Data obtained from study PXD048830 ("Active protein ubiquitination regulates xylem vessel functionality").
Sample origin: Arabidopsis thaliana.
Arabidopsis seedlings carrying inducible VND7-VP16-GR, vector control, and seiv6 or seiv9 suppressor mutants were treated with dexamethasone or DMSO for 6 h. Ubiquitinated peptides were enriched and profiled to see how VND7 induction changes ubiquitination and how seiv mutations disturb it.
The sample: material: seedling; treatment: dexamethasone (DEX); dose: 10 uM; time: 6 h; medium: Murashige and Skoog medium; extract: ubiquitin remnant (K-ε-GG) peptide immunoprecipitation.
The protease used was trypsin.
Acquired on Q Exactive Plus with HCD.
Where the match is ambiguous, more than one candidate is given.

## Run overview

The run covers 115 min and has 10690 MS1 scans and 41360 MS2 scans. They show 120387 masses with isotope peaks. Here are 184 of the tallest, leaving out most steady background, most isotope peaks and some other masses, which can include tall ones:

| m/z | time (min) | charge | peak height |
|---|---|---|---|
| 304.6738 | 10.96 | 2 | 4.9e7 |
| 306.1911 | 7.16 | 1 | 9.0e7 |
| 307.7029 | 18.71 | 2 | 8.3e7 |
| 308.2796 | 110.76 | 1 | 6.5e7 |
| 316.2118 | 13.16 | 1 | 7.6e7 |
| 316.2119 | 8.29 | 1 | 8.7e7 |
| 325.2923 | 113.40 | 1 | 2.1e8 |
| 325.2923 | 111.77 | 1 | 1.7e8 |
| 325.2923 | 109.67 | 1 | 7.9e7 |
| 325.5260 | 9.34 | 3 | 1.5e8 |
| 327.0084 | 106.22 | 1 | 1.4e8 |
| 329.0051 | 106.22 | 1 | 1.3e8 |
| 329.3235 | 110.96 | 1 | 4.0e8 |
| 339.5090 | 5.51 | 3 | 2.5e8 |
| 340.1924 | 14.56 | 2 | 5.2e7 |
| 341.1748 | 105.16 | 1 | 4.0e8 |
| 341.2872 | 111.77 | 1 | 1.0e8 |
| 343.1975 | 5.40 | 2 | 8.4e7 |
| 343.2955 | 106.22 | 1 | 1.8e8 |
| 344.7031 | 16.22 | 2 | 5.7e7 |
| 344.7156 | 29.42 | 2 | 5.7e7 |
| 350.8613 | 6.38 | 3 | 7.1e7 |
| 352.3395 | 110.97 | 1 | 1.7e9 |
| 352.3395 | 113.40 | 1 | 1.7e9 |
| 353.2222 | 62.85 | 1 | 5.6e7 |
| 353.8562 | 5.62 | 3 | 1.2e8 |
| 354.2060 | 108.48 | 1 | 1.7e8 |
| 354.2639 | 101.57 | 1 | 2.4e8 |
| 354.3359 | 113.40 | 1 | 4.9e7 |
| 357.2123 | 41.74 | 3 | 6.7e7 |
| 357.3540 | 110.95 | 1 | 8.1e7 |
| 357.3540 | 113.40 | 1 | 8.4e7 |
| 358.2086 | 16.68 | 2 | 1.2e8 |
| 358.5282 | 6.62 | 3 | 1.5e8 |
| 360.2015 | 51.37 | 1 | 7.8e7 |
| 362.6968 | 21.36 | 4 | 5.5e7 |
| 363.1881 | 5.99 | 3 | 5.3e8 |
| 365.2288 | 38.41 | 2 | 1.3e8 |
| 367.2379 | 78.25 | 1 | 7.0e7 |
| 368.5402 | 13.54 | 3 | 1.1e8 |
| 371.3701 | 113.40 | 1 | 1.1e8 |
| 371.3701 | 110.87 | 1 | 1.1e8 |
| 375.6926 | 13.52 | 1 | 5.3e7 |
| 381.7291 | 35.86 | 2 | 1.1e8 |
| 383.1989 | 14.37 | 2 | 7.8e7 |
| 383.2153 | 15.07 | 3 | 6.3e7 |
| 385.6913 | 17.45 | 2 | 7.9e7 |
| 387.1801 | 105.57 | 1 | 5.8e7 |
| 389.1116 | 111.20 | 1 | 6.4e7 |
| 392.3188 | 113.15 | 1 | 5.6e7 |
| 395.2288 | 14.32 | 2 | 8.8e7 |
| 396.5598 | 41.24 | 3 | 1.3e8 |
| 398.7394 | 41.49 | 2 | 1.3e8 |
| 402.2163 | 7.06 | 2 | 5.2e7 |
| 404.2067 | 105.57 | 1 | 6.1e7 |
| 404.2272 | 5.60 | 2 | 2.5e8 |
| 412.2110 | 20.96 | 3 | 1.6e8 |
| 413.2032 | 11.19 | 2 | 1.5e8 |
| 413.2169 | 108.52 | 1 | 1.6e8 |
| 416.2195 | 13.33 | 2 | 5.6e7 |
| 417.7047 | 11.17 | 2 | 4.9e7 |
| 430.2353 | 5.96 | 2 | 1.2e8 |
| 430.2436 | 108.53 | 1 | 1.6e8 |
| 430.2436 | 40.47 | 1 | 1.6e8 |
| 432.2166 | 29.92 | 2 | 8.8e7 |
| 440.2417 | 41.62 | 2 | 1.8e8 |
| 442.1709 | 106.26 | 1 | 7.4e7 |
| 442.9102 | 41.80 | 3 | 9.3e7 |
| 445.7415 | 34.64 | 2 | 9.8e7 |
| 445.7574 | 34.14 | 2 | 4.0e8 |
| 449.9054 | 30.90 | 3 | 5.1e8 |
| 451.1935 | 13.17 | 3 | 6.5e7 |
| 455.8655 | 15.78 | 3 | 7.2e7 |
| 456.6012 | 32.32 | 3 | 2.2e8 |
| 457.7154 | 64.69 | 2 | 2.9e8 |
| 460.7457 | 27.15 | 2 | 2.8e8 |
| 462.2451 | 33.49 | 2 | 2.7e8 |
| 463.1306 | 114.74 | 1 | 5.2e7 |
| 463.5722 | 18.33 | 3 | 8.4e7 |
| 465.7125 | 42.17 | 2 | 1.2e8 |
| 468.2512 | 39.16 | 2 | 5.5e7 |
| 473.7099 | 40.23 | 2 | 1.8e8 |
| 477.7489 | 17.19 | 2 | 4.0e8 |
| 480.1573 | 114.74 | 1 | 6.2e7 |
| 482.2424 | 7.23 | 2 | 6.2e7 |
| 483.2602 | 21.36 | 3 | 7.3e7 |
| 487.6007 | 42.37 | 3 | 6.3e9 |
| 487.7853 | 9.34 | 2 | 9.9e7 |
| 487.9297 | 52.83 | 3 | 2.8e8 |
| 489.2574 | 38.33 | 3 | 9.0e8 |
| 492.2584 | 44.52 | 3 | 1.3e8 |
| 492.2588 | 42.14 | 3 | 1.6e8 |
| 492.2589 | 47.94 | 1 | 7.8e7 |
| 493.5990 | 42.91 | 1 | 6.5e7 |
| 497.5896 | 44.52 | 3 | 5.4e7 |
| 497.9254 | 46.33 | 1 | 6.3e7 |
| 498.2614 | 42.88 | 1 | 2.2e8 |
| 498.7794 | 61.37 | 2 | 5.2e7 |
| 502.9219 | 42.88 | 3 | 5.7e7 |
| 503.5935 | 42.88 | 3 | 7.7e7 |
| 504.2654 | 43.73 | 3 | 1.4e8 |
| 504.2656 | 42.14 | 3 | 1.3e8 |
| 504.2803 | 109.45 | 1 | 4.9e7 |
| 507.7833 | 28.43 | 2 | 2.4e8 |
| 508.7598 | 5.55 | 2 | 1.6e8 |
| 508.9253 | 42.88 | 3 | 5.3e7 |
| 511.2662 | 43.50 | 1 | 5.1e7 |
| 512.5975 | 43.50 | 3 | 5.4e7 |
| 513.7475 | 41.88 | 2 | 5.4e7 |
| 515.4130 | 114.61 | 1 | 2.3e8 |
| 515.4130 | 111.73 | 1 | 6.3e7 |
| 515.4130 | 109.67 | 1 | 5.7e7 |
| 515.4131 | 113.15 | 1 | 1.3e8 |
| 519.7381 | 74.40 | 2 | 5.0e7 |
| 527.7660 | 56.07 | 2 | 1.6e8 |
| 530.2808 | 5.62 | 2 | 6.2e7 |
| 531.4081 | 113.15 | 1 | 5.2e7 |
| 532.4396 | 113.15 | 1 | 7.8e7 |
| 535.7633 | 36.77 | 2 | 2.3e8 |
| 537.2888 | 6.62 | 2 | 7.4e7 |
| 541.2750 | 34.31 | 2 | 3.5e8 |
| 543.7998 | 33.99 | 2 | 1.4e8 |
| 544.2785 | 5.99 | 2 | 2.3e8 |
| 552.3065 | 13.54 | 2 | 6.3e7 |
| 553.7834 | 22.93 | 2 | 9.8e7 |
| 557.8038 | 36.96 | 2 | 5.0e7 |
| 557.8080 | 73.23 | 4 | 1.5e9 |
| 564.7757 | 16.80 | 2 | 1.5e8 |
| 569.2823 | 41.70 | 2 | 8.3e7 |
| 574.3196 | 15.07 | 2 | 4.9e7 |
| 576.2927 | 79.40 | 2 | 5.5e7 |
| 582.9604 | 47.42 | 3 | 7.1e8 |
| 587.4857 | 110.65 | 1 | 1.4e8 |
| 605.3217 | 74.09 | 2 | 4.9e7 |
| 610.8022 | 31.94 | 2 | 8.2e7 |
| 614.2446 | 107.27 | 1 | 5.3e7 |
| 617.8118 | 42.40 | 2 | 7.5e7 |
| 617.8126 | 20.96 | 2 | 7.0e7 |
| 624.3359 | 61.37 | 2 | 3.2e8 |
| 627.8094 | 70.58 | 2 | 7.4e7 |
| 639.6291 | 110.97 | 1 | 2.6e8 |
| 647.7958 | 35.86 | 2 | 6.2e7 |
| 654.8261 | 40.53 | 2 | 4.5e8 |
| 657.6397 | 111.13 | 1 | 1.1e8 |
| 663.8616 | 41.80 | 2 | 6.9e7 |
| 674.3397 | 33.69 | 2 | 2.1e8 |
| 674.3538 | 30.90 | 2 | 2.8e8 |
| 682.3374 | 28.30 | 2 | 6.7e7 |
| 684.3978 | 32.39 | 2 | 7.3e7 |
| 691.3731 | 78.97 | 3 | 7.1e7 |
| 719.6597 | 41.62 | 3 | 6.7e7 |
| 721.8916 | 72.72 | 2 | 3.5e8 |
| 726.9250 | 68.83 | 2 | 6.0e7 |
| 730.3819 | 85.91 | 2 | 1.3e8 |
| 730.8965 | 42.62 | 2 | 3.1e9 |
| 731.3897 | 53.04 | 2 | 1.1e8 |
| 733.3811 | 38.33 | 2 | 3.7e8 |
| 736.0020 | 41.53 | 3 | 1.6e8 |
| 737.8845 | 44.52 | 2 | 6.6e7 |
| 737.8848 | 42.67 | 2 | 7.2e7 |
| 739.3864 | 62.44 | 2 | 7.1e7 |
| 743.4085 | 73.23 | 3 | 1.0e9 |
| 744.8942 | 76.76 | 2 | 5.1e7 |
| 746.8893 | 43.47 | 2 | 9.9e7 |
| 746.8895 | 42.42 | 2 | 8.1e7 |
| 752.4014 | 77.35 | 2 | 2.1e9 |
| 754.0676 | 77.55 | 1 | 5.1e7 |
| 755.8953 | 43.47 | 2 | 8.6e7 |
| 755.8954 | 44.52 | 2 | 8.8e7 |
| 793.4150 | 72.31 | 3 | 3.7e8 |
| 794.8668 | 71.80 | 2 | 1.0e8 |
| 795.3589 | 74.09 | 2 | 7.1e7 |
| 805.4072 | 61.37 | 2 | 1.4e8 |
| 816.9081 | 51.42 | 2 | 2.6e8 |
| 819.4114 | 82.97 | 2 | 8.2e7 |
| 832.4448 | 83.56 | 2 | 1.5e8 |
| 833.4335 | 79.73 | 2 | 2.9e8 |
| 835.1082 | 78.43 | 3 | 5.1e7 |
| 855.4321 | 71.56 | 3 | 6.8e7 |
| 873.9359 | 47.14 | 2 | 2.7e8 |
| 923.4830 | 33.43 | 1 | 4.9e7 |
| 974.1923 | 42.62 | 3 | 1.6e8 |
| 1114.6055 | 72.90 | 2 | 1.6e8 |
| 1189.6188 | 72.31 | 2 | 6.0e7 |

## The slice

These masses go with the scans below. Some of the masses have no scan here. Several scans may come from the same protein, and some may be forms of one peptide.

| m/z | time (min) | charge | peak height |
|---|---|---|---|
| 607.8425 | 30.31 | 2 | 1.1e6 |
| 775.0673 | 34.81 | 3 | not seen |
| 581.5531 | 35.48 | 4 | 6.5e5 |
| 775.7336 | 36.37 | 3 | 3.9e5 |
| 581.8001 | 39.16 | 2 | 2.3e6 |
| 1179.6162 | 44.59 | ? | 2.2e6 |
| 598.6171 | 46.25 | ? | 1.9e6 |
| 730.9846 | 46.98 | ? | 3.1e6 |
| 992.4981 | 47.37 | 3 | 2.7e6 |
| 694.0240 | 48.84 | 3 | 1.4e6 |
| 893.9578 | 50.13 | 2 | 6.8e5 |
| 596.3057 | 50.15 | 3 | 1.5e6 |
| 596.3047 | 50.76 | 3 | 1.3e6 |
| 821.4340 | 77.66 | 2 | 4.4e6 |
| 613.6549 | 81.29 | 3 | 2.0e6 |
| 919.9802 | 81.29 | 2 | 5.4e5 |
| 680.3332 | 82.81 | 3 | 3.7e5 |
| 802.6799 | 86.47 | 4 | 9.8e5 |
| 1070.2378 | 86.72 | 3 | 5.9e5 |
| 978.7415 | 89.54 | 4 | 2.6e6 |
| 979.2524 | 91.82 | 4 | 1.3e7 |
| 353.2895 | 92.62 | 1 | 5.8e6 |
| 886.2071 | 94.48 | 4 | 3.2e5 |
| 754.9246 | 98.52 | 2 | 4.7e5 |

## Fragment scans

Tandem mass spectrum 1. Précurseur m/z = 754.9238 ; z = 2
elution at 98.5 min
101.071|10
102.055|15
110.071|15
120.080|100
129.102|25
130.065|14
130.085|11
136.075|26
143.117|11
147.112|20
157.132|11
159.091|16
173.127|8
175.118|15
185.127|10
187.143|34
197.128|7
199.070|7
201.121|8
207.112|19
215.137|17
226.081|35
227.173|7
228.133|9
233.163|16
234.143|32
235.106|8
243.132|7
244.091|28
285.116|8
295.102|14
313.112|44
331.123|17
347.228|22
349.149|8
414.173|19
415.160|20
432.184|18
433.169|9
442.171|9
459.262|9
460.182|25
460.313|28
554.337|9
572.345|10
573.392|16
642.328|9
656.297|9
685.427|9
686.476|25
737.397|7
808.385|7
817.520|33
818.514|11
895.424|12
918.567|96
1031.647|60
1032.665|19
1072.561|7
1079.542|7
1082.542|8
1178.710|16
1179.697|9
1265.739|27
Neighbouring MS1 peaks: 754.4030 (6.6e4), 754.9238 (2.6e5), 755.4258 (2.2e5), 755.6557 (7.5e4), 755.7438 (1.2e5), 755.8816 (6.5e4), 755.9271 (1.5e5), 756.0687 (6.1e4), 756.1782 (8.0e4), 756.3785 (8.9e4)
Peak labels:
- y1, 147.112
- y2, 234.143
- y3, 347.228
- y4, 460.313
- y5, 573.392
- y6, 686.476
- y7, 817.520
- y8, 918.567
- y9, 1031.647
- y10, 1178.710
- y11, 1265.739
- b2, 244.091
- b3, 331.123
- y1-18, 129.102
- y1-17, 130.085
- b2-18, 226.081
- b3-18, 313.112
- b4-18, 460.182
- a1, 102.055
- internal LS-28, 173.127
- internal LT-28, 187.143
- internal LT-18, 197.128
- internal LS, 201.121
- internal SF-28, 207.112
- internal LT, 215.137
- internal LL, 227.173
- internal SF, 235.106
- internal NSF, 349.149
- internal LTML, 459.262
- imm F, 120.080
Sequences that fit:
1. ENSFLTMLLLLSK | 0.99

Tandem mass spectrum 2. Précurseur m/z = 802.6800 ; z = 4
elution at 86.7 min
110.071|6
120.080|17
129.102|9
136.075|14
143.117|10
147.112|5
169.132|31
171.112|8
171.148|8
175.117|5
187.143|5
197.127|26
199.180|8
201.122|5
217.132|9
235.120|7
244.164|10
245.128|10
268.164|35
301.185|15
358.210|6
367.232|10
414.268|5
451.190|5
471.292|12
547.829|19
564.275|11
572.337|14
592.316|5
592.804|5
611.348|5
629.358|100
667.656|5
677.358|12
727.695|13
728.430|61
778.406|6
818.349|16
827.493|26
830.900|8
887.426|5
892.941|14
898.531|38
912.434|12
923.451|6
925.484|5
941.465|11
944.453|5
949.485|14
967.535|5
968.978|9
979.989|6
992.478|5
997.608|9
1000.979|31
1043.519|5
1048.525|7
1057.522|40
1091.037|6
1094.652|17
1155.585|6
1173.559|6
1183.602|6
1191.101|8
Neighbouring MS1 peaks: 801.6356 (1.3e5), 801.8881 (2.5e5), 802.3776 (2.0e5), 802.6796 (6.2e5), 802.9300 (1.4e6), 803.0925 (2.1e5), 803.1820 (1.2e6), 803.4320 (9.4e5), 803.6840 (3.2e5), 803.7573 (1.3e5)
Peak labels:
- y1, 147.112
- y2, 244.164
- y3, 301.185
- y4, 414.268
- y5, 471.292
- y6, 572.337
- y7, 629.358
- y8, 728.430
- y9, 827.493
- y10, 898.531
- y11, 997.608
- y12, 1094.652
- y12^2, 547.829
- b4, 451.190
- b5, 564.275
- b6, 677.358
- b7, 778.406
- b8, 941.465
- b9, 1183.602
- b16^2, 1000.979
- b16^3, 667.656
- b17^2, 1057.522
- b19^2, 1155.585
- b20^2, 1191.101
- y1-18, 129.102
- y7-18, 611.348
- b8-18, 923.451
- b17-18^2, 1048.525
- internal VA-28, 143.117
- internal PV-28, 169.132
- internal VA, 171.112
- internal PV, 197.127
- internal PH, 235.120
- internal PVA, 268.164
- internal PVAV, 367.232
- imm H, 110.071
- imm F, 120.080
- imm Y, 136.075
Sequences that fit:
1. TDPHILTYK[+114.0429]PESFELDIPVAVVGTGLGPK | 0.99

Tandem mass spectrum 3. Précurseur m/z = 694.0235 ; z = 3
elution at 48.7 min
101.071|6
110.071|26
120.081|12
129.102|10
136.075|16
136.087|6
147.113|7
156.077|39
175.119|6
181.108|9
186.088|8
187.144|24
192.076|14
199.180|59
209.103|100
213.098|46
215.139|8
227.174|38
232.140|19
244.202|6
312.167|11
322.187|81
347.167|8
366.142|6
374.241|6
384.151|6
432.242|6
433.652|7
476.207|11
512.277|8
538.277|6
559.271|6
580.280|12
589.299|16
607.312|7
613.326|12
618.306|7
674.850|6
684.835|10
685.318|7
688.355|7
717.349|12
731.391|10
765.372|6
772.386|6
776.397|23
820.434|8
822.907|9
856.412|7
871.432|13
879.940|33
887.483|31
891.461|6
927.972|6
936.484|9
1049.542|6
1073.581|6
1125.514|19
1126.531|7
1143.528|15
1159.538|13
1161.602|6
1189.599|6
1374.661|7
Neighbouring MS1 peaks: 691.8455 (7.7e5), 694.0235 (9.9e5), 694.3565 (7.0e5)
Peak labels:
- y1, 156.077
- y2, 213.098
- y3, 312.167
- y5, 512.277
- y6, 613.326
- y7, 776.397
- y9^2, 538.277
- y10, 1189.599
- y12, 1374.661
- y16^2, 879.940
- y17^2, 936.484
- b2, 209.103
- b3, 322.187
- b6, 607.312
- b8, 820.434
- b9, 891.461
- y14-17^2, 772.386
- y15-17^2, 822.907
- y16-17^2, 871.432
- y17-17^2, 927.972
- b6-18, 589.299
- a2, 181.108
- precursor-17^3, 688.355
- internal NA, 186.088
- imm H, 110.071
- imm Y, 136.075
Sequences that fit:
1. AHLPTSVNANGK[+114.0429]YTSLVGH | 0.99

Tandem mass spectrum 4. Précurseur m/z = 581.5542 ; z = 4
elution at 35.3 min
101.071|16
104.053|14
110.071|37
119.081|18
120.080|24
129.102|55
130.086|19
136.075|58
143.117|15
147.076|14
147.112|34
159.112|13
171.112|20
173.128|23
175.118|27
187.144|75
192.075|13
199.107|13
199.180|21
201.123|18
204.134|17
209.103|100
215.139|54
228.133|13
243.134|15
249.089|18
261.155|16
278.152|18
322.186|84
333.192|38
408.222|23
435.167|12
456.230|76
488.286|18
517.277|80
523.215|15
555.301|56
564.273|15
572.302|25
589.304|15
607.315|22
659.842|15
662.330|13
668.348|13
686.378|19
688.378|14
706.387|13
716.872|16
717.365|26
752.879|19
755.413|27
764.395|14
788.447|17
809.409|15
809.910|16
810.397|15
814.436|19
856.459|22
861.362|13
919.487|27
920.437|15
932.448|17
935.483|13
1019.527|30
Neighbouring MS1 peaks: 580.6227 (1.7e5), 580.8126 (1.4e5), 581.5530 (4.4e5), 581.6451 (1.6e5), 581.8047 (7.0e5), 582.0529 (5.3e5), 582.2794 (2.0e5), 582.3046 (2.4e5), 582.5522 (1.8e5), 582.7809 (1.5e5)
Against scan 3, the neutral mass is about 243.14 Da heavier. The peaks in common include that scan's b2, b3 and b6. Shifted by that mass: scan 3's y2 to 456.230 (y4 here), y3 to 555.301 (y5 here), y5 to 755.413 (y7 here), y6 to 856.459 (y8 here), y7 to 1019.527 (y9 here).
Peak labels:
- y1, 175.118
- y4, 456.230
- y5, 555.301
- y5^2, 278.152
- y7, 755.413
- y8, 856.459
- y9, 1019.527
- y11^2, 659.842
- y12^2, 716.872
- y14^2, 809.409
- b2, 209.103
- b3, 322.186
- b6, 607.315
- b7, 706.387
- b6-18, 589.304
- b7-18, 688.378
- internal GK[+114.0429]YT, 564.273
- imm H, 110.071
- imm Y, 136.075
- y14^2 iso1, 809.910
Sequences that fit:
1. AHLPTSVNANGK[+114.0429]YTSLVGHSR | 0.99

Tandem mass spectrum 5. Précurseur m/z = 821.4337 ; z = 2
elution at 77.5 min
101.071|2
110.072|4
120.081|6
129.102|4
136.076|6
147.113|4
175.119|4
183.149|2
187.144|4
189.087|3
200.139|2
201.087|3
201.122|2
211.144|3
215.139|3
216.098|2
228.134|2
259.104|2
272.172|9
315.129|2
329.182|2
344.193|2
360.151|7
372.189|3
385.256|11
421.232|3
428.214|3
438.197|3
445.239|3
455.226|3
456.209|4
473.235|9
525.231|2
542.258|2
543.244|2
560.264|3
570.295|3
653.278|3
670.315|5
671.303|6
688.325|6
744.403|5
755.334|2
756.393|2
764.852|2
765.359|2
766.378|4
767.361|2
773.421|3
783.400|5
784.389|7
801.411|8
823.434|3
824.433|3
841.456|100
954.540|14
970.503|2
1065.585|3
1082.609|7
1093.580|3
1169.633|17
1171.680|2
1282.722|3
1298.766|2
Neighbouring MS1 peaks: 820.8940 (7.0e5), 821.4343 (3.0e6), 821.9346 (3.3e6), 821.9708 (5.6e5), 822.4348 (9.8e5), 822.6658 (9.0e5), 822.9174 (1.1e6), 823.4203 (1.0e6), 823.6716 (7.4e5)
Peak labels:
- y1, 175.119
- y2, 272.172
- y3, 385.256
- y6, 744.403
- y7, 841.456
- y7^2, 421.232
- y8, 954.540
- y9, 1082.609
- y10, 1169.633
- y11, 1282.722
- b2, 189.087
- b4, 360.151
- b5, 473.235
- b6, 560.264
- b7, 688.325
- b8, 801.411
- y7-17, 824.433
- b5-18, 455.226
- b5-17, 456.209
- b6-18, 542.258
- b6-17, 543.244
- b7-18, 670.315
- b7-17, 671.303
- b8-18, 783.400
- b8-17, 784.389
- a5, 445.239
- internal IP-28, 183.149
- internal NL-28, 200.139
- internal LS, 201.122
- internal IP, 211.144
- internal SQ, 216.098
- internal NL, 228.134
- internal SGN, 259.104
- internal LSQ, 329.182
- internal SGNL, 372.189
- internal PPFDI, 570.295
- imm Q, 101.071
- imm F, 120.081
Sequences that fit:
1. TSGNLSQIPPFDIPR | 0.99

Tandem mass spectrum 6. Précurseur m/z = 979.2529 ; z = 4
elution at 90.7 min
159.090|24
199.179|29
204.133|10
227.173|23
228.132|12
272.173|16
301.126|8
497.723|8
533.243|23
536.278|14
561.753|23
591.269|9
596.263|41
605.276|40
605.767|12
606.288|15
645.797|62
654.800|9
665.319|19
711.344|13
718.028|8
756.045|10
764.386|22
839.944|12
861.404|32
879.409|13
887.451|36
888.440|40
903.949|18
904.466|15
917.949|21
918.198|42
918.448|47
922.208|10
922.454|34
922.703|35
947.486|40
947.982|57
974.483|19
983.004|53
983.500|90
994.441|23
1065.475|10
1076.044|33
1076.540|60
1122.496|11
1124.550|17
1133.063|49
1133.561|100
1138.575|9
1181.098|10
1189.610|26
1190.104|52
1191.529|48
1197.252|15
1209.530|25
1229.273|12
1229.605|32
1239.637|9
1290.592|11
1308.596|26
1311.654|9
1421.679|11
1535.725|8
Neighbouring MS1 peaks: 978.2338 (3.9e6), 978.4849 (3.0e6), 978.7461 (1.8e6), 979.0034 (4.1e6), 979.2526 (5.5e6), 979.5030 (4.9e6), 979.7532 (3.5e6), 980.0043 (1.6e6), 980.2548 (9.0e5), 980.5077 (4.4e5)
Peak labels:
- y2, 204.133
- y9, 888.440
- y11, 1138.575
- y15^2, 839.944
- y16^2, 904.466
- y17^2, 947.982
- y18^2, 983.500
- y19^2, 1076.540
- y19^3, 718.028
- y20^2, 1133.561
- y20^3, 756.045
- y21^2, 1190.104
- y22^2, 1239.637
- y24^2, 1311.654
- y34^3, 1197.252
- y35^3, 1229.605
- y35^4, 922.454
- b2, 227.173
- y20-18^2, 1124.550
- y21-18^2, 1181.098
- a2, 199.179
- internal PPGGQV, 536.278
- imm W, 159.090
- y35^4 iso1, 922.703
Sequences that fit:
1. LLPPGGQVEVDDAGSVINWASENLK[+114.0429]AHLPTSVNAN[+0.9840]GK as its M+1 isotope | 0.70
2. LLPPGGQVEVDDAGSVINWASENLK[+114.0429]AHLPTSVN[+0.9840]ANGK as its M+1 isotope | 0.10
3. LLPPGGQVEVDDAGSVINWASEN[+0.9840]LK[+114.0429]AHLPTSVNANGK as its M+1 isotope | 0.05

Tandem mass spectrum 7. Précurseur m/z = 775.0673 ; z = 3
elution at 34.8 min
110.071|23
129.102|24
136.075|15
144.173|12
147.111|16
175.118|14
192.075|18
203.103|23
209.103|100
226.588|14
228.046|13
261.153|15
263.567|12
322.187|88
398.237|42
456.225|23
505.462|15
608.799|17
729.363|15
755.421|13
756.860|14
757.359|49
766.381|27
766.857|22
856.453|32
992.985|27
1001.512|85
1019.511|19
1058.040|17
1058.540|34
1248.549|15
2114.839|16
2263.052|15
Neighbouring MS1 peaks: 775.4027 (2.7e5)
The same neutral mass as scan 4, at another charge. Shared peaks include that scan's b2, b3, y1, y4, y7, y8 and y9.
Peak labels:
- y1, 175.118
- y4, 456.225
- y7, 755.421
- y8, 856.453
- y9, 1019.511
- y18^2, 1001.512
- y19^2, 1058.040
- b2, 209.103
- b3, 322.187
- y18-17^2, 992.985
- imm H, 110.071
- imm Y, 136.075
- y19^2 iso1, 1058.540
Sequences that fit:
1. AHLPTSVNANGK[+114.0429]YTSLVGHSR | 0.90

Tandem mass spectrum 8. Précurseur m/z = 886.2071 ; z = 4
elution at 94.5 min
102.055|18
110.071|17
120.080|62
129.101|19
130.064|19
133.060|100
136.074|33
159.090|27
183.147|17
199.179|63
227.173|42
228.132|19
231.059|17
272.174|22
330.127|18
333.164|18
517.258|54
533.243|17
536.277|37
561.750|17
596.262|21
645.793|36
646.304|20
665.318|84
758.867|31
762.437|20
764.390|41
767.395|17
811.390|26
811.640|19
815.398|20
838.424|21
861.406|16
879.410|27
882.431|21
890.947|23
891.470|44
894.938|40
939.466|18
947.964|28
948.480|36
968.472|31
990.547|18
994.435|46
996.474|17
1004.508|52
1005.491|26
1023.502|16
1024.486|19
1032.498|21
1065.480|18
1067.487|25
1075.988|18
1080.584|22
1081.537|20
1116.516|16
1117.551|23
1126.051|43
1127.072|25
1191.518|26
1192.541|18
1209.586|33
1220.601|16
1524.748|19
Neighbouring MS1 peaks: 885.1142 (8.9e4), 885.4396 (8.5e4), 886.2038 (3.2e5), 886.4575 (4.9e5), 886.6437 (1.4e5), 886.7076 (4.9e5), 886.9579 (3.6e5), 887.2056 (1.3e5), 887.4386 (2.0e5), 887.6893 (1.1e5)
Peak labels:
- y1, 133.060
- y5, 517.258
- y7, 767.395
- y8, 838.424
- y9, 1080.584
- y15^2, 890.947
- y16^2, 947.964
- y17^2, 1004.508
- y20^2, 1126.051
- b2, 227.173
- b8, 762.437
- b10, 990.547
- b12, 1220.601
- y15-17^2, 882.431
- y16-17^2, 939.466
- y20-17^2, 1117.551
- a2, 199.179
- internal VDD, 330.127
- internal PPGGQV, 536.277
- imm E, 102.055
- imm H, 110.071
- imm W, 159.090
Sequences that fit:
1. LLPPGGQVEVDDAGSVINWASENLK[+114.0429]AHLPTSVN | 0.90

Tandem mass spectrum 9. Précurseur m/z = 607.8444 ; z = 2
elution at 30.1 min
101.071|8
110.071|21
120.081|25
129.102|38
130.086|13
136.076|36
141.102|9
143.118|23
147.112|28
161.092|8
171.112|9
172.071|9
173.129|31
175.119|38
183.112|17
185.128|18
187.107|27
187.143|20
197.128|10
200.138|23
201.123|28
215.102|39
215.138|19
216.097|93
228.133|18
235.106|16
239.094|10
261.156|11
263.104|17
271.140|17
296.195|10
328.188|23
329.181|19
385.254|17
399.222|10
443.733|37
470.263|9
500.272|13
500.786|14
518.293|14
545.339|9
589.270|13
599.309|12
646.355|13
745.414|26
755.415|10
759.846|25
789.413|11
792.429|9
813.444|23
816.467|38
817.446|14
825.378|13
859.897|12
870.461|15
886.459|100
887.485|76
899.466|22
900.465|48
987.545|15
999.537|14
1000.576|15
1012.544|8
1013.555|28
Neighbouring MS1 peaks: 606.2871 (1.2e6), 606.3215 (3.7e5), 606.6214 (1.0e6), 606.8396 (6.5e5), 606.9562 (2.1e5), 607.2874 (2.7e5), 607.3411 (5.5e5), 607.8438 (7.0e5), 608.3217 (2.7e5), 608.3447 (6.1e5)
Peak labels:
- y1, 147.112
- y3, 518.293
- y4, 646.355
- y5, 745.414
- y6, 816.467
- y7, 887.485
- y8, 1000.576
- y8^2, 500.786
- b2, 215.102
- b3, 328.188
- b4, 399.222
- b5, 470.263
- y1-18, 129.102
- y1-17, 130.086
- y7-17, 870.461
- a2, 187.107
- internal VQK[+114.0429]E, 599.309
- imm Q, 101.071
Sequences that fit:
1. DVIAAVQK[+114.0429]EK | 0.80
Probably mixed in: VTLSGNQQPIR, 2+, precursor 606.84. Ions: y1 175.119, b2 201.123, y3 385.254, y6 755.415, y8 899.466, y9 1012.544

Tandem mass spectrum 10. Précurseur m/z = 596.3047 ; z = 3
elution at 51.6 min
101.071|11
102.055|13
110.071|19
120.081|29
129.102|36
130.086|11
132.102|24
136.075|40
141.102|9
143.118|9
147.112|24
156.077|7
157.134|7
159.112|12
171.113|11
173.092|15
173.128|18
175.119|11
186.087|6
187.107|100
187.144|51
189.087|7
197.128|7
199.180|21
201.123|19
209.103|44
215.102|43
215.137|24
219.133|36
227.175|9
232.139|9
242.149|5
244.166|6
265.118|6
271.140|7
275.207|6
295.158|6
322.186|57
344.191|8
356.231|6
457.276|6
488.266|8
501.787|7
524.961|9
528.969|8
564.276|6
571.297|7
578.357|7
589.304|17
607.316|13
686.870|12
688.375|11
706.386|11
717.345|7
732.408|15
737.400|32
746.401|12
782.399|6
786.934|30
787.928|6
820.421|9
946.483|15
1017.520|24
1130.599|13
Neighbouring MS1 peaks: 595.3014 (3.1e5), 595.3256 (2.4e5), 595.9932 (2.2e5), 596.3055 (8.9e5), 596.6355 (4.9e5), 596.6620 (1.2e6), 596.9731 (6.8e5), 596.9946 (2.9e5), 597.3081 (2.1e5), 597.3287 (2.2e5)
Compared with scan 3, this peptide measures about 293.16 Da lighter. Shared peaks include scan 3's b2, b3, b6 and b8.
Peak labels:
- y1, 132.102
- y2, 219.133
- y6, 782.399
- b2, 209.103
- b3, 322.186
- b6, 607.316
- b7, 706.386
- b8, 820.421
- y2-18, 201.123
- b6-18, 589.304
- b6-18^2, 295.158
- b7-18, 688.375
- internal GK[+114.0429]YT, 564.276
- imm H, 110.071
- imm Y, 136.075
Sequences that fit:
1. AHLPTSVNANGK[+114.0429]YTSL | 0.99

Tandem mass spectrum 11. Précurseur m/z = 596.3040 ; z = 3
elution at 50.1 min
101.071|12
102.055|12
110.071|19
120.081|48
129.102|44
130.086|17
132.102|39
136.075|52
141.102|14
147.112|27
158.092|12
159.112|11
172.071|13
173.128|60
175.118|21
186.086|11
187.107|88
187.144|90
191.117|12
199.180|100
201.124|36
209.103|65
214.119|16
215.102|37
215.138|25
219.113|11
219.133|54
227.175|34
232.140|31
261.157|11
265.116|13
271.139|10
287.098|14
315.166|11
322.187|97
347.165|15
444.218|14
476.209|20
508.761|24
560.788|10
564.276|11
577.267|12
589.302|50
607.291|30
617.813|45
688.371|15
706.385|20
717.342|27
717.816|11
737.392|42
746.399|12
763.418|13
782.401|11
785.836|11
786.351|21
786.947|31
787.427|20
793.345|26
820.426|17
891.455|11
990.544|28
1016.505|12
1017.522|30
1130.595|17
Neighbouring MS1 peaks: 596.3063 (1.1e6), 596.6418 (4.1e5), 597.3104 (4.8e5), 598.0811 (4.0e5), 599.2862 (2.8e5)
Same precursor as scan 10, but 2 min earlier. The peaks in common include scan 10's b2, b3, b7, b8, y1, y2 and y6.
Peak labels:
- y1, 132.102
- y2, 219.133
- y6, 782.401
- b2, 209.103
- b3, 322.187
- b7, 706.385
- b8, 820.426
- b9, 891.455
- y2-18, 201.124
- b6-18, 589.302
- b7-18, 688.371
- internal GK[+114.0429]YT, 564.276
- internal NGK[+114.0429]Y, 577.267
- imm H, 110.071
- imm Y, 136.075
Sequences that fit:
1. AHLPTSVNANGK[+114.0429]YTSL | 0.99

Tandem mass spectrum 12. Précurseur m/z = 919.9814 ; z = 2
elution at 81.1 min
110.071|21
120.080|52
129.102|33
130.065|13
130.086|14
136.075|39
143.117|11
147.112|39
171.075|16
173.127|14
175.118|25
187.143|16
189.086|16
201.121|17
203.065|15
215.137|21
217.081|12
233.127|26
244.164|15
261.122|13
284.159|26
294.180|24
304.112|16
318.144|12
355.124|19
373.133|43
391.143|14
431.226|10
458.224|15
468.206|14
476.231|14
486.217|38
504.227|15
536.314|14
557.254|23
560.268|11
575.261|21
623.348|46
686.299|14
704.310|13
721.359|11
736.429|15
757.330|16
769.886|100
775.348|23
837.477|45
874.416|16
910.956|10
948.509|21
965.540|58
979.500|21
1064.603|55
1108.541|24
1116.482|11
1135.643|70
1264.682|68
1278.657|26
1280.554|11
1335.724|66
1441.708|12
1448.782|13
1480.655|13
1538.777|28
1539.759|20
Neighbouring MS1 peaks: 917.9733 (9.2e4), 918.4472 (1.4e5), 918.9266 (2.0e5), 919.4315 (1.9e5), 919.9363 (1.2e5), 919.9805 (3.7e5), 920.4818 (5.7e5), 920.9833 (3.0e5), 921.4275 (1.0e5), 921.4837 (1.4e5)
Peak labels:
- y1, 147.112
- y2, 294.180
- y3, 536.314
- y4, 623.348
- y5, 736.429
- y6, 837.477
- y7, 965.540
- y8, 1064.603
- y9, 1135.643
- y10, 1264.682
- y11, 1335.724
- b2, 203.065
- b3, 304.112
- b4, 391.143
- b5, 504.227
- b6, 575.261
- b7, 704.310
- b8, 775.348
- b9, 874.416
- y1-18, 129.102
- y1-17, 130.086
- y7-17, 948.509
- b4-18, 373.133
- b5-18, 486.217
- b6-18, 557.254
- b7-18, 686.299
- b8-18, 757.330
- a5, 476.231
- internal TS-18, 171.075
- internal SL-28, 173.127
- internal TL-28, 187.143
- internal TS, 189.086
- internal SL, 201.121
- internal TL, 215.137
- internal DT, 217.081
- imm F, 120.080
Sequences that fit:
1. SDTSLAEAVQTLSK[+114.0429]FK | 0.99

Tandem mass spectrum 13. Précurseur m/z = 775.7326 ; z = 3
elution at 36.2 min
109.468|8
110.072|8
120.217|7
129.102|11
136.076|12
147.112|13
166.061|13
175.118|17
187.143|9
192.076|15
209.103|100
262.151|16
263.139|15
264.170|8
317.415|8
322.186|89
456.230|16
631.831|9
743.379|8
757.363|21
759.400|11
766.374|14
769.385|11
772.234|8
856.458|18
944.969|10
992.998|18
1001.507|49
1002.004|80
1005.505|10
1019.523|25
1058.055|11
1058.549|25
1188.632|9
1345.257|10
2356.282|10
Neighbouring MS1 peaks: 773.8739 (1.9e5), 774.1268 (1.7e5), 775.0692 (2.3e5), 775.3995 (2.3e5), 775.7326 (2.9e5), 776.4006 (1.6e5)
Peak labels:
- y1, 175.118
- y2, 262.151
- y4, 456.230
- y8, 856.458
- y9, 1019.523
- y18^2, 1001.507
- y19^2, 1058.055
- b2, 209.103
- b3, 322.186
- b10, 1005.505
- y13-18^2, 743.379
- y18-17^2, 992.998
- precursor-17^3, 769.385
- imm H, 110.072
- imm Y, 136.076
- y18^2 iso1, 1002.004
- y19^2 iso1, 1058.549
Sequences that fit:
1. AHLPTSVNANGK[+114.0429]YTSLVGHSR as its M+2 isotope | 0.40
2. AHLPTSVNAN[+0.9840]GK[+114.0429]YTSLVGHSR as its M+1 isotope | 0.40
3. AHLPTSVN[+0.9840]ANGK[+114.0429]YTSLVGHSR as its M+1 isotope | 0.10

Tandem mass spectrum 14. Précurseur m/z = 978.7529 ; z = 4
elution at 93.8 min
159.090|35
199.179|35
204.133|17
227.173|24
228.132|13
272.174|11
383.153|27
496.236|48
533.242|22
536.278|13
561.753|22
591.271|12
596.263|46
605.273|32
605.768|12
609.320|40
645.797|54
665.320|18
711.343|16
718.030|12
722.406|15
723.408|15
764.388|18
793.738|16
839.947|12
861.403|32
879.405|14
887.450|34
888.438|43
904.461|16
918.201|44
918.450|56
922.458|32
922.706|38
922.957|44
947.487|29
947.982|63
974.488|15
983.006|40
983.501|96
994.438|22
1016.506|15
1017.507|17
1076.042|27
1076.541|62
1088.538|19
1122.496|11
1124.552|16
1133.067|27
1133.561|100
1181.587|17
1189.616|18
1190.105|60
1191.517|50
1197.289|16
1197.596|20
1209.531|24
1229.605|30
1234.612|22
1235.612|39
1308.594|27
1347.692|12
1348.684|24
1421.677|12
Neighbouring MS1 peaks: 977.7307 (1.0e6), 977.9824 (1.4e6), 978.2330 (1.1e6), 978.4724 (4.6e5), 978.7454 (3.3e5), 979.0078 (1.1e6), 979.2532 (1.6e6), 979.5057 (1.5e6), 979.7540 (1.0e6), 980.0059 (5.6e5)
Compared with scan 8, this peptide measures about 370.18 Da heavier. The peaks in common include scan 8's b2. Shifted by that mass, divided by the ion's charge: scan 8's y5 to 887.450 (y9 here), y15^2 to 1076.042 (y19^2 here), y16^2 to 1133.067 (y20^2 here), y17^2 to 1189.616 (y21^2 here).
Peak labels:
- y2, 204.133
- y9, 887.450
- y17^2, 947.487
- y18^2, 983.006
- y19^2, 1076.042
- y20^2, 1133.067
- y21^2, 1189.616
- b2, 227.173
- y10-17, 983.501
- y20-17^2, 1124.552
- a2, 199.179
- precursor-17^4, 974.488
- internal PPGGQV, 536.278
- imm W, 159.090
- y17^2 iso1, 947.982
- y19^2 iso1, 1076.541
Sequences that fit:
1. LLPPGGQVEVDDAGSVINWASENLK[+114.0429]AHLPTSVNANGK | 0.80
2. LLPPGGQVEVDDAGSVINWASENLKAHLPTSVNANGK[+114.0429] | 0.05

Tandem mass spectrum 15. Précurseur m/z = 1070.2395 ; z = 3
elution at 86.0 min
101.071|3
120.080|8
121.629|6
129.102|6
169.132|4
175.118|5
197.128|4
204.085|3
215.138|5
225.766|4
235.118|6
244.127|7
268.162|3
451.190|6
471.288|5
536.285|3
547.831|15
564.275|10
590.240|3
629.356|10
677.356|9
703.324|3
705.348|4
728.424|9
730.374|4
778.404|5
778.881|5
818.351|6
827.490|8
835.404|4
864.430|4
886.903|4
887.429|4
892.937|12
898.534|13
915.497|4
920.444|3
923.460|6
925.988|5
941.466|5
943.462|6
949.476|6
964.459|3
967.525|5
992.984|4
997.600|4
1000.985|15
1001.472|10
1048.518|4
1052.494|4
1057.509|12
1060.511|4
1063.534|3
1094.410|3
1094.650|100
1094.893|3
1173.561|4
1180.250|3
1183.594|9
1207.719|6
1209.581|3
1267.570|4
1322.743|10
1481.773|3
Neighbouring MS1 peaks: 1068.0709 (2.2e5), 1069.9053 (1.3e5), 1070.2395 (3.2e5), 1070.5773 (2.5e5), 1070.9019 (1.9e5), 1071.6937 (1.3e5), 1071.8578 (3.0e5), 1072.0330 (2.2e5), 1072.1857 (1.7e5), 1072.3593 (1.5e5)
Peak labels:
- y5, 471.288
- y7, 629.356
- y8, 728.424
- y9, 827.490
- y10, 898.534
- y11, 997.600
- y12, 1094.650
- y12^2, 547.831
- y13, 1207.719
- y14, 1322.743
- b4, 451.190
- b5, 564.275
- b6, 677.356
- b7, 778.404
- b8, 941.466
- b9, 1183.594
- b11^2, 705.348
- b14^2, 886.903
- b15^2, 943.462
- b16^2, 1000.985
- b17^2, 1057.509
- y1-18, 129.102
- b8-18, 923.460
- b17-18^2, 1048.518
- internal PV-28, 169.132
- internal PV, 197.128
- internal LT, 215.138
- internal PH, 235.118
- internal PVA, 268.162
- internal PESFE, 590.240
- internal PESFEL, 703.324
- imm F, 120.080
Sequences that fit:
1. TDPHILTYK[+114.0429]PESFELDIPVAVVGTGLGPK as its M+1 isotope | 0.99

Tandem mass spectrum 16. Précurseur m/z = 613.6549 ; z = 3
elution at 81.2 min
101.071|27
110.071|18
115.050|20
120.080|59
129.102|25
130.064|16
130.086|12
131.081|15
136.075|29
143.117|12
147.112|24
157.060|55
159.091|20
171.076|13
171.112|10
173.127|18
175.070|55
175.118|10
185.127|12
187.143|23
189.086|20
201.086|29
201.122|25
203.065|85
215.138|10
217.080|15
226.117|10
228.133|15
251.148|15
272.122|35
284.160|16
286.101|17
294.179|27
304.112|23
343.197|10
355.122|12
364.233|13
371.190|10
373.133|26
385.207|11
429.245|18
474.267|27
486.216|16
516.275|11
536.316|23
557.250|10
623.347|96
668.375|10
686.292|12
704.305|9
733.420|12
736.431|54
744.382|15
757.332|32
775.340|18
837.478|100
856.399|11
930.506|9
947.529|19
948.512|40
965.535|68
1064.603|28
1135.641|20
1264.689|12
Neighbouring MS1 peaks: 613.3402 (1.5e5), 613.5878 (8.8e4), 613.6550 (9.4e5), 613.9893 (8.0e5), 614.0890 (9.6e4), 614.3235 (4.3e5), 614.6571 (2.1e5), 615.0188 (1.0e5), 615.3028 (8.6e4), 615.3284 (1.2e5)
Same neutral mass as scan 12, at another charge and at about the same time. Recurring here: scan 12's y3, y4, y5, y6, y7, y8, y9 and y10.
Peak labels:
- y1, 147.112
- y2, 294.179
- y3, 536.316
- y4, 623.347
- y5, 736.431
- y6, 837.478
- y7, 965.535
- y8, 1064.603
- y9, 1135.641
- y10, 1264.689
- b2, 203.065
- b3, 304.112
- b7, 704.305
- b8, 775.340
- y1-18, 129.102
- y1-17, 130.086
- y7-18, 947.529
- y7-17, 948.512
- y7-18^2, 474.267
- b3-18, 286.101
- b4-18, 373.133
- b5-18, 486.216
- b6-18, 557.250
- b7-18, 686.292
- b8-18, 757.332
- b9-18, 856.399
- a2, 175.070
- internal AV-28, 143.117
- internal TS-18, 171.076
- internal AV, 171.112
- internal SL-28, 173.127
- internal LA, 185.127
- internal TL-28, 187.143
- internal TS, 189.086
- internal AE, 201.086
- internal SL, 201.122
- internal TL, 215.138
- internal DT, 217.080
- internal VQ, 228.133
- internal AEA, 272.122
- internal QTL, 343.197
- internal AEAV, 371.190
- internal LAEA, 385.207
- imm Q, 101.071
- imm F, 120.080
Sequences that fit:
1. SDTSLAEAVQTLSK[+114.0429]FK | 0.99

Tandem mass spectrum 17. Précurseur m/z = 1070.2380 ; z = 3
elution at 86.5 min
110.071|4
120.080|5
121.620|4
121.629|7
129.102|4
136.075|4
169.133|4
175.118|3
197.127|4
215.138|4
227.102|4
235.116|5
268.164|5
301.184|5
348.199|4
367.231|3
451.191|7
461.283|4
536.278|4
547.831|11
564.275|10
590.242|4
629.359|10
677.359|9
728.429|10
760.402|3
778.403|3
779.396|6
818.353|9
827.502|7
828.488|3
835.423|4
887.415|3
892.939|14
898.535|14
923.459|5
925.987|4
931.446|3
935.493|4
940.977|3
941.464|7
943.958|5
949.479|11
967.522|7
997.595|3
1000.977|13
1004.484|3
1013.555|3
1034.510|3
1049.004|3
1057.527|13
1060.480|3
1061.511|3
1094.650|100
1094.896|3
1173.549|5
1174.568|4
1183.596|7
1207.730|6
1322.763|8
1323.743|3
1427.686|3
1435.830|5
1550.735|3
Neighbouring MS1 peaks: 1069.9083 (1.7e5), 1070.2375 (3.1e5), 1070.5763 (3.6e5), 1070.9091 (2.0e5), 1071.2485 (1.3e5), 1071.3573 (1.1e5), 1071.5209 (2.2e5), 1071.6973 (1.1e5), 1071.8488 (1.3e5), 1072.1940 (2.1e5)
Peak labels:
- y3, 301.184
- y7, 629.359
- y8, 728.429
- y9, 827.502
- y10, 898.535
- y11, 997.595
- y12, 1094.650
- y12^2, 547.831
- y13, 1207.730
- y14, 1322.763
- y15, 1435.830
- b4, 451.191
- b5, 564.275
- b6, 677.359
- b7, 778.403
- b8, 941.464
- b9, 1183.596
- b16^2, 1000.977
- b17^2, 1057.527
- y1-18, 129.102
- b7-18, 760.402
- b8-18, 923.459
- b17-17^2, 1049.004
- a5, 536.278
- internal PV-28, 169.133
- internal PV, 197.127
- internal LT, 215.138
- internal PE, 227.102
- internal PH, 235.116
- internal PVA, 268.164
- internal PHI, 348.199
- internal PVAV, 367.231
- internal PHIL, 461.283
- internal PESFE, 590.242
- imm H, 110.071
- imm F, 120.080
- imm Y, 136.075
Sequences that fit:
1. TDPHILTYK[+114.0429]PESFELDIPVAVVGTGLGPK as its M+1 isotope | 0.99

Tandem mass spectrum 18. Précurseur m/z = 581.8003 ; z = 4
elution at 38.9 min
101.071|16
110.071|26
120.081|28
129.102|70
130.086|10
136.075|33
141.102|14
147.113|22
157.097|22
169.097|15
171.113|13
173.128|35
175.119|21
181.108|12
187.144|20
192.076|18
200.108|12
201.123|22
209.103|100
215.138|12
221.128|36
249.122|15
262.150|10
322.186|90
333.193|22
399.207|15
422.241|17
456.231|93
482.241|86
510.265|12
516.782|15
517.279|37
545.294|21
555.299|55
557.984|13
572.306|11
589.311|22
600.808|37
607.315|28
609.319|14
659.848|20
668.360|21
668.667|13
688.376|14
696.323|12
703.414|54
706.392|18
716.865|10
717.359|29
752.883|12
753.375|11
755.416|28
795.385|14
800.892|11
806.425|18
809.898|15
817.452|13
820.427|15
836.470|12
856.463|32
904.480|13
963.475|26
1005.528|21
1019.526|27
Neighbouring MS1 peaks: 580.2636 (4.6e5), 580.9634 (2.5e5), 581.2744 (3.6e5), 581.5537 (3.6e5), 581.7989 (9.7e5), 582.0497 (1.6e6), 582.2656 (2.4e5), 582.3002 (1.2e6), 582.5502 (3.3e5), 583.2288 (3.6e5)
Against scan 4, this peptide measures about 0.98 Da heavier. Recurring here: that scan's b7, y1, y4, y5, y7, y8, y9 and y11^2. Moved by the same mass, divided by the ion's charge: that scan's y12^2 to 717.359, y14^2 to 809.898.
Peak labels:
- y1, 175.119
- y2, 262.150
- y3, 399.207
- y3^2, 200.108
- y4, 456.231
- y5, 555.299
- y7, 755.416
- y8, 856.463
- y9, 1019.526
- y9^2, 510.265
- y11^2, 659.848
- y12^2, 717.359
- y13^2, 752.883
- y14^2, 809.898
- b2, 209.103
- b3, 322.186
- b6, 607.315
- b7, 706.392
- b8, 820.427
- y14-18^2, 800.892
- b6-18, 589.311
- b7-18, 688.376
- a2, 181.108
- internal VG-28, 129.102
- internal VG, 157.097
- internal SL-28, 173.128
- internal SL, 201.123
- imm H, 110.071
- imm Y, 136.075
Sequences that fit:
1. AHLPTSVNAN[+0.9840]GK[+114.0429]YTSLVGHSR | 0.90

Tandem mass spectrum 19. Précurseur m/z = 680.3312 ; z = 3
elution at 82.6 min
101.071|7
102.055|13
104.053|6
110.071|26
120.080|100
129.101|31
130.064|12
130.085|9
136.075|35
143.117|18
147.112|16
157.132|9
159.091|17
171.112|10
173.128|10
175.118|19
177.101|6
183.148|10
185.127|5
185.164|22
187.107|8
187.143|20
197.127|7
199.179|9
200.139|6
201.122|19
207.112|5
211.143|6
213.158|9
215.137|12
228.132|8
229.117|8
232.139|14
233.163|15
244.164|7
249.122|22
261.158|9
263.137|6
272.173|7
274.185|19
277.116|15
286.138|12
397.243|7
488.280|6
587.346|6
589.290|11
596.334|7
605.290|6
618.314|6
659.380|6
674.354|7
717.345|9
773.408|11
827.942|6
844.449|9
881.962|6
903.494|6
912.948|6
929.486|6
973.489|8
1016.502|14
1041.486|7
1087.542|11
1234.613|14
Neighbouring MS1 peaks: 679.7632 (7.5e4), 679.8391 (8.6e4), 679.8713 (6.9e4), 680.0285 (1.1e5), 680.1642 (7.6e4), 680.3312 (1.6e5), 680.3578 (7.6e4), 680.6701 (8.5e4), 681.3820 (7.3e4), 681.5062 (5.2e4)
Peak labels:
- y1, 175.118
- y2, 274.185
- y4, 488.280
- y5, 587.346
- y7, 773.408
- y8, 844.449
- y9, 973.489
- b3, 286.138
- imm E, 102.055
- imm F, 120.080
Sequences that fit:
1. ADVEN[+0.9840]FFK[+114.0429]EAGEVVDVR | 0.55
2. ADVENFFK[+114.0429]EAGEVVDVR as its M+1 isotope | 0.30

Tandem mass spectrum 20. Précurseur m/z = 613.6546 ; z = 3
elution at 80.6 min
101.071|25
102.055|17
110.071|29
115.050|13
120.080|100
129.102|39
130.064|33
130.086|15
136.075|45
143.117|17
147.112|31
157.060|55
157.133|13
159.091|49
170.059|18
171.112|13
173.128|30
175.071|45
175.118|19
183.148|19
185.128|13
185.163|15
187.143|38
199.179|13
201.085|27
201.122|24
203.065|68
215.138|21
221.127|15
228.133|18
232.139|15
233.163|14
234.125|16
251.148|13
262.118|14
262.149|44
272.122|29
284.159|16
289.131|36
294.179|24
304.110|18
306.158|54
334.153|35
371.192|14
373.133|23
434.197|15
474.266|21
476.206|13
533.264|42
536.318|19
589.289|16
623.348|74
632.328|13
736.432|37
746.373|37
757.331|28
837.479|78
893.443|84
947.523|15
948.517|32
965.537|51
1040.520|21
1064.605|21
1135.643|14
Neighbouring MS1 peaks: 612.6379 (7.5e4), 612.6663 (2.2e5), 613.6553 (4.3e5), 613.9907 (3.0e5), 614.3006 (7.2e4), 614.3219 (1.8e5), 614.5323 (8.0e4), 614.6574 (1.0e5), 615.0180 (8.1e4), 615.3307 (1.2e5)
The same precursor as scan 16. Shared peaks include that scan's y2, y3, y4, y5, y6, y7, y8 and y9.
Peak labels:
- y1, 147.112
- y2, 294.179
- y3, 536.318
- y4, 623.348
- y5, 736.432
- y6, 837.479
- y7, 965.537
- y8, 1064.605
- y9, 1135.643
- b2, 203.065
- b3, 304.110
- y1-18, 129.102
- y1-17, 130.086
- y7-18, 947.523
- y7-17, 948.517
- y7-18^2, 474.266
- b4-18, 373.133
- b8-18, 757.331
- a2, 175.071
- internal AEA, 272.122
- internal AEAV, 371.192
- imm Q, 101.071
- imm E, 102.055
- imm F, 120.080
Sequences that fit:
1. SDTSLAEAVQTLSK[+114.0429]FK | 0.99

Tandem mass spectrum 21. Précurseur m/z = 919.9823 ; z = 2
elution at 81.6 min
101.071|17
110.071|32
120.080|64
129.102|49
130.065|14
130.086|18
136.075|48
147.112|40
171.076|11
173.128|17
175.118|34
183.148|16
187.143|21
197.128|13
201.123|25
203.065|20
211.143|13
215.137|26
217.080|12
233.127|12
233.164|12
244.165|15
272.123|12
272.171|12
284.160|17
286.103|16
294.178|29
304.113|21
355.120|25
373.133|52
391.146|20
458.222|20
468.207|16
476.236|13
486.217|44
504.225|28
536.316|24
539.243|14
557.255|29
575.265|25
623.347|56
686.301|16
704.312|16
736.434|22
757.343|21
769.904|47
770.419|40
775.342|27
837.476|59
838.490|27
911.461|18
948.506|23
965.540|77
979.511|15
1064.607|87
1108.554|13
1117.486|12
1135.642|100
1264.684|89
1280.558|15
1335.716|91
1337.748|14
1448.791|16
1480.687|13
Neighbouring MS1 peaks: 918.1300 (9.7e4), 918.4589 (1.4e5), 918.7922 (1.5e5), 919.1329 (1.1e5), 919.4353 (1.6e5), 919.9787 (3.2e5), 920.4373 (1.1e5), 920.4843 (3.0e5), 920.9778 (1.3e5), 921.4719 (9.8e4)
Same precursor as scan 12. Recurring here: scan 12's y4, y5, y6, y7, y8, y9, y10 and y11.
Peak labels:
- y1, 147.112
- y2, 294.178
- y3, 536.316
- y4, 623.347
- y5, 736.434
- y6, 837.476
- y7, 965.540
- y8, 1064.607
- y9, 1135.642
- y10, 1264.684
- y11, 1335.716
- y12, 1448.791
- b2, 203.065
- b3, 304.113
- b4, 391.146
- b5, 504.225
- b6, 575.265
- b7, 704.312
- b8, 775.342
- y1-18, 129.102
- y1-17, 130.086
- y7-17, 948.506
- b3-18, 286.103
- b4-18, 373.133
- b5-18, 486.217
- b6-18, 557.255
- b7-18, 686.301
- b8-18, 757.343
- a5, 476.236
- precursor-17^2, 911.461
- internal SL-28, 173.128
- internal TL-28, 187.143
- internal TL-18, 197.128
- internal SL, 201.123
- internal TL, 215.137
- internal DT, 217.080
- internal AEA, 272.123
- imm Q, 101.071
- imm F, 120.080
Sequences that fit:
1. SDTSLAEAVQTLSK[+114.0429]FK | 0.99

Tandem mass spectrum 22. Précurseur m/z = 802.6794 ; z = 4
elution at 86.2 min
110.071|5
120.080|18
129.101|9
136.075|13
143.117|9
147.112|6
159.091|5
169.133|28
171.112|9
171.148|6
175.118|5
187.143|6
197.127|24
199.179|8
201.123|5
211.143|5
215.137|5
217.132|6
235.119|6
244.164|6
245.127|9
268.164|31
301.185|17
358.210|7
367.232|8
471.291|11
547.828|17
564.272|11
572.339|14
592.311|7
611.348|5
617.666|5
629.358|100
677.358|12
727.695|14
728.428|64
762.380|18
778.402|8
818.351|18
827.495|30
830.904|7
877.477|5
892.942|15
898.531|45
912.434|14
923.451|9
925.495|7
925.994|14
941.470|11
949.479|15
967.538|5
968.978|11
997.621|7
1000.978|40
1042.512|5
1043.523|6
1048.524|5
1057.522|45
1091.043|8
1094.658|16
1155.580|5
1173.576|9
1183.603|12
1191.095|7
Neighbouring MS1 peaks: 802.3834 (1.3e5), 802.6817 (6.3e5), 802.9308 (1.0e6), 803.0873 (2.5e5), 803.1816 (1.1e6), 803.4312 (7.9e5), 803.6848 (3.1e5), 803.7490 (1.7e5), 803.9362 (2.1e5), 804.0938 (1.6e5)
The same precursor as scan 2. Recurring here: scan 2's y5, y6, y7, y8, y9, y10, y12 and y12^2.
Peak labels:
- y1, 147.112
- y2, 244.164
- y3, 301.185
- y5, 471.291
- y6, 572.339
- y7, 629.358
- y8, 728.428
- y9, 827.495
- y10, 898.531
- y12, 1094.658
- y12^2, 547.828
- b5, 564.272
- b6, 677.358
- b7, 778.402
- b8, 941.470
- b9, 1183.603
- b9^2, 592.311
- b16^2, 1000.978
- b17^2, 1057.522
- b19^2, 1155.580
- b20^2, 1191.095
- y1-18, 129.101
- y7-18, 611.348
- b8-18, 923.451
- b17-18^2, 1048.524
- internal VA-28, 143.117
- internal PV-28, 169.133
- internal VA, 171.112
- internal LT-28, 187.143
- internal PV, 197.127
- internal IP, 211.143
- internal LT, 215.137
- internal PH, 235.119
- internal PVA, 268.164
- internal PVAV, 367.232
- imm H, 110.071
- imm F, 120.080
- imm Y, 136.075
Sequences that fit:
1. TDPHILTYK[+114.0429]PESFELDIPVAVVGTGLGPK | 0.99

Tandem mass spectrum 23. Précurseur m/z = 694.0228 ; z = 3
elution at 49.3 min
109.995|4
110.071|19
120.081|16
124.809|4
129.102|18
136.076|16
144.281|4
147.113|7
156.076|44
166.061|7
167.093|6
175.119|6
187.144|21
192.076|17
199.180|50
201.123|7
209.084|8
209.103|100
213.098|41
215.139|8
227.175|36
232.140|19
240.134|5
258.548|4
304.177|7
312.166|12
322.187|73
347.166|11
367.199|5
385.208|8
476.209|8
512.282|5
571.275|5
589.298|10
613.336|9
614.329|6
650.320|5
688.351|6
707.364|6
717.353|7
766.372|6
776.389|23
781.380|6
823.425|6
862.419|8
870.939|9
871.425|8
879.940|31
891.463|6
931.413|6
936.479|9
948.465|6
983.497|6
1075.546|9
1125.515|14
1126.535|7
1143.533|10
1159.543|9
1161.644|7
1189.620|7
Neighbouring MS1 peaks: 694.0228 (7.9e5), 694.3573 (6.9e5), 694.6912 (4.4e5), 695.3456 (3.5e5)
Same precursor as scan 3. Recurring here: scan 3's b9, y1, y2, y3, y5, y7, y16^2 and y17^2.
Peak labels:
- y1, 156.076
- y2, 213.098
- y3, 312.166
- y5, 512.282
- y7, 776.389
- y9, 1075.546
- y16^2, 879.940
- y17^2, 936.479
- b2, 209.103
- b3, 322.187
- b9, 891.463
- y16-18^2, 870.939
- y16-17^2, 871.425
- b3-18, 304.177
- precursor-17^3, 688.351
- internal SL, 201.123
- internal PTSV, 385.208
- imm H, 110.071
- imm Y, 136.076
Sequences that fit:
1. AHLPTSVNANGK[+114.0429]YTSLVGH | 0.99

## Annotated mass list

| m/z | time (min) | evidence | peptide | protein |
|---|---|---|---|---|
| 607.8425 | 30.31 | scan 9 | DVIAAVQK[+114.0429]EK (uncertain) | NUCL1, if the peptide is right |
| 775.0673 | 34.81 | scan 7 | AHLPTSVNANGK[+114.0429]YTSLVGHSR | CLH1 |
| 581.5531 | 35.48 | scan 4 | AHLPTSVNANGK[+114.0429]YTSLVGHSR | CLH1 |
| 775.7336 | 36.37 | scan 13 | AHLPTSVNANGK[+114.0429]YTSLVGHSR as its M+2 isotope (uncertain) | CLH1 |
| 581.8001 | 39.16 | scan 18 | AHLPTSVNAN[+0.9840]GK[+114.0429]YTSLVGHSR | CLH1 |
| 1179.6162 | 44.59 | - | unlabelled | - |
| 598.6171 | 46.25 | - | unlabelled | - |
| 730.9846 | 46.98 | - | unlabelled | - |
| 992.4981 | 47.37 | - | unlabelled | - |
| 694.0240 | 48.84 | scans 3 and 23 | AHLPTSVNANGK[+114.0429]YTSLVGH | CLH1 |
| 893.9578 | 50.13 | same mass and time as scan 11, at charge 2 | AHLPTSVNANGK[+114.0429]YTSL | CLH1 |
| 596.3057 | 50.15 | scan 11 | AHLPTSVNANGK[+114.0429]YTSL | CLH1 |
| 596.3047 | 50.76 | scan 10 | AHLPTSVNANGK[+114.0429]YTSL | CLH1 |
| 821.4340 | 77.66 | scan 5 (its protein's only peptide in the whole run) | TSGNLSQIPPFDIPR | PAP6 (rests on one peptide) |
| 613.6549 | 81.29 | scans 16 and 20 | SDTSLAEAVQTLSK[+114.0429]FK | KING1 |
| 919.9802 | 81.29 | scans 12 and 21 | SDTSLAEAVQTLSK[+114.0429]FK | KING1 |
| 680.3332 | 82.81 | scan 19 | ADVEN[+0.9840]FFK[+114.0429]EAGEVVDVR (uncertain) | NUCL1 |
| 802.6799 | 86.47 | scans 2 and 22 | TDPHILTYK[+114.0429]PESFELDIPVAVVGTGLGPK | CLH1 |
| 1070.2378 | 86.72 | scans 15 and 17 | TDPHILTYK[+114.0429]PESFELDIPVAVVGTGLGPK as its M+1 isotope | CLH1 |
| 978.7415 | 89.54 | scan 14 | LLPPGGQVEVDDAGSVINWASENLK[+114.0429]AHLPTSVNANGK (site uncertain) | CLH1 |
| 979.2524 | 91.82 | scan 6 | LLPPGGQVEVDDAGSVINWASENLK[+114.0429]AHLPTSVNAN[+0.9840]GK as its M+1 isotope (uncertain) | CLH1 |
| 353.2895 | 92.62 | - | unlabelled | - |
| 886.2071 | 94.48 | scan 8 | LLPPGGQVEVDDAGSVINWASENLK[+114.0429]AHLPTSVN | CLH1 |
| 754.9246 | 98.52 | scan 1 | ENSFLTMLLLLSK | KING1 |

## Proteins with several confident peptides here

- Scans 1, 12, 16, 20 and 21: 2 peptides of SNF1-related protein kinase regulatory subunit gamma-1 (KING1, Q8LBB2). These scans cover residues 74-89 and 197-209 of its 424 residues.
- Scans 2, 3, 4, 6, 7, 8, 10, 11, 13, 14, 15, 17, 18, 22 and 23: 6 peptides of Chlorophyllase-1 (CLH1, O22527). These scans cover residues 94-139 and 179-207 of its 324 residues.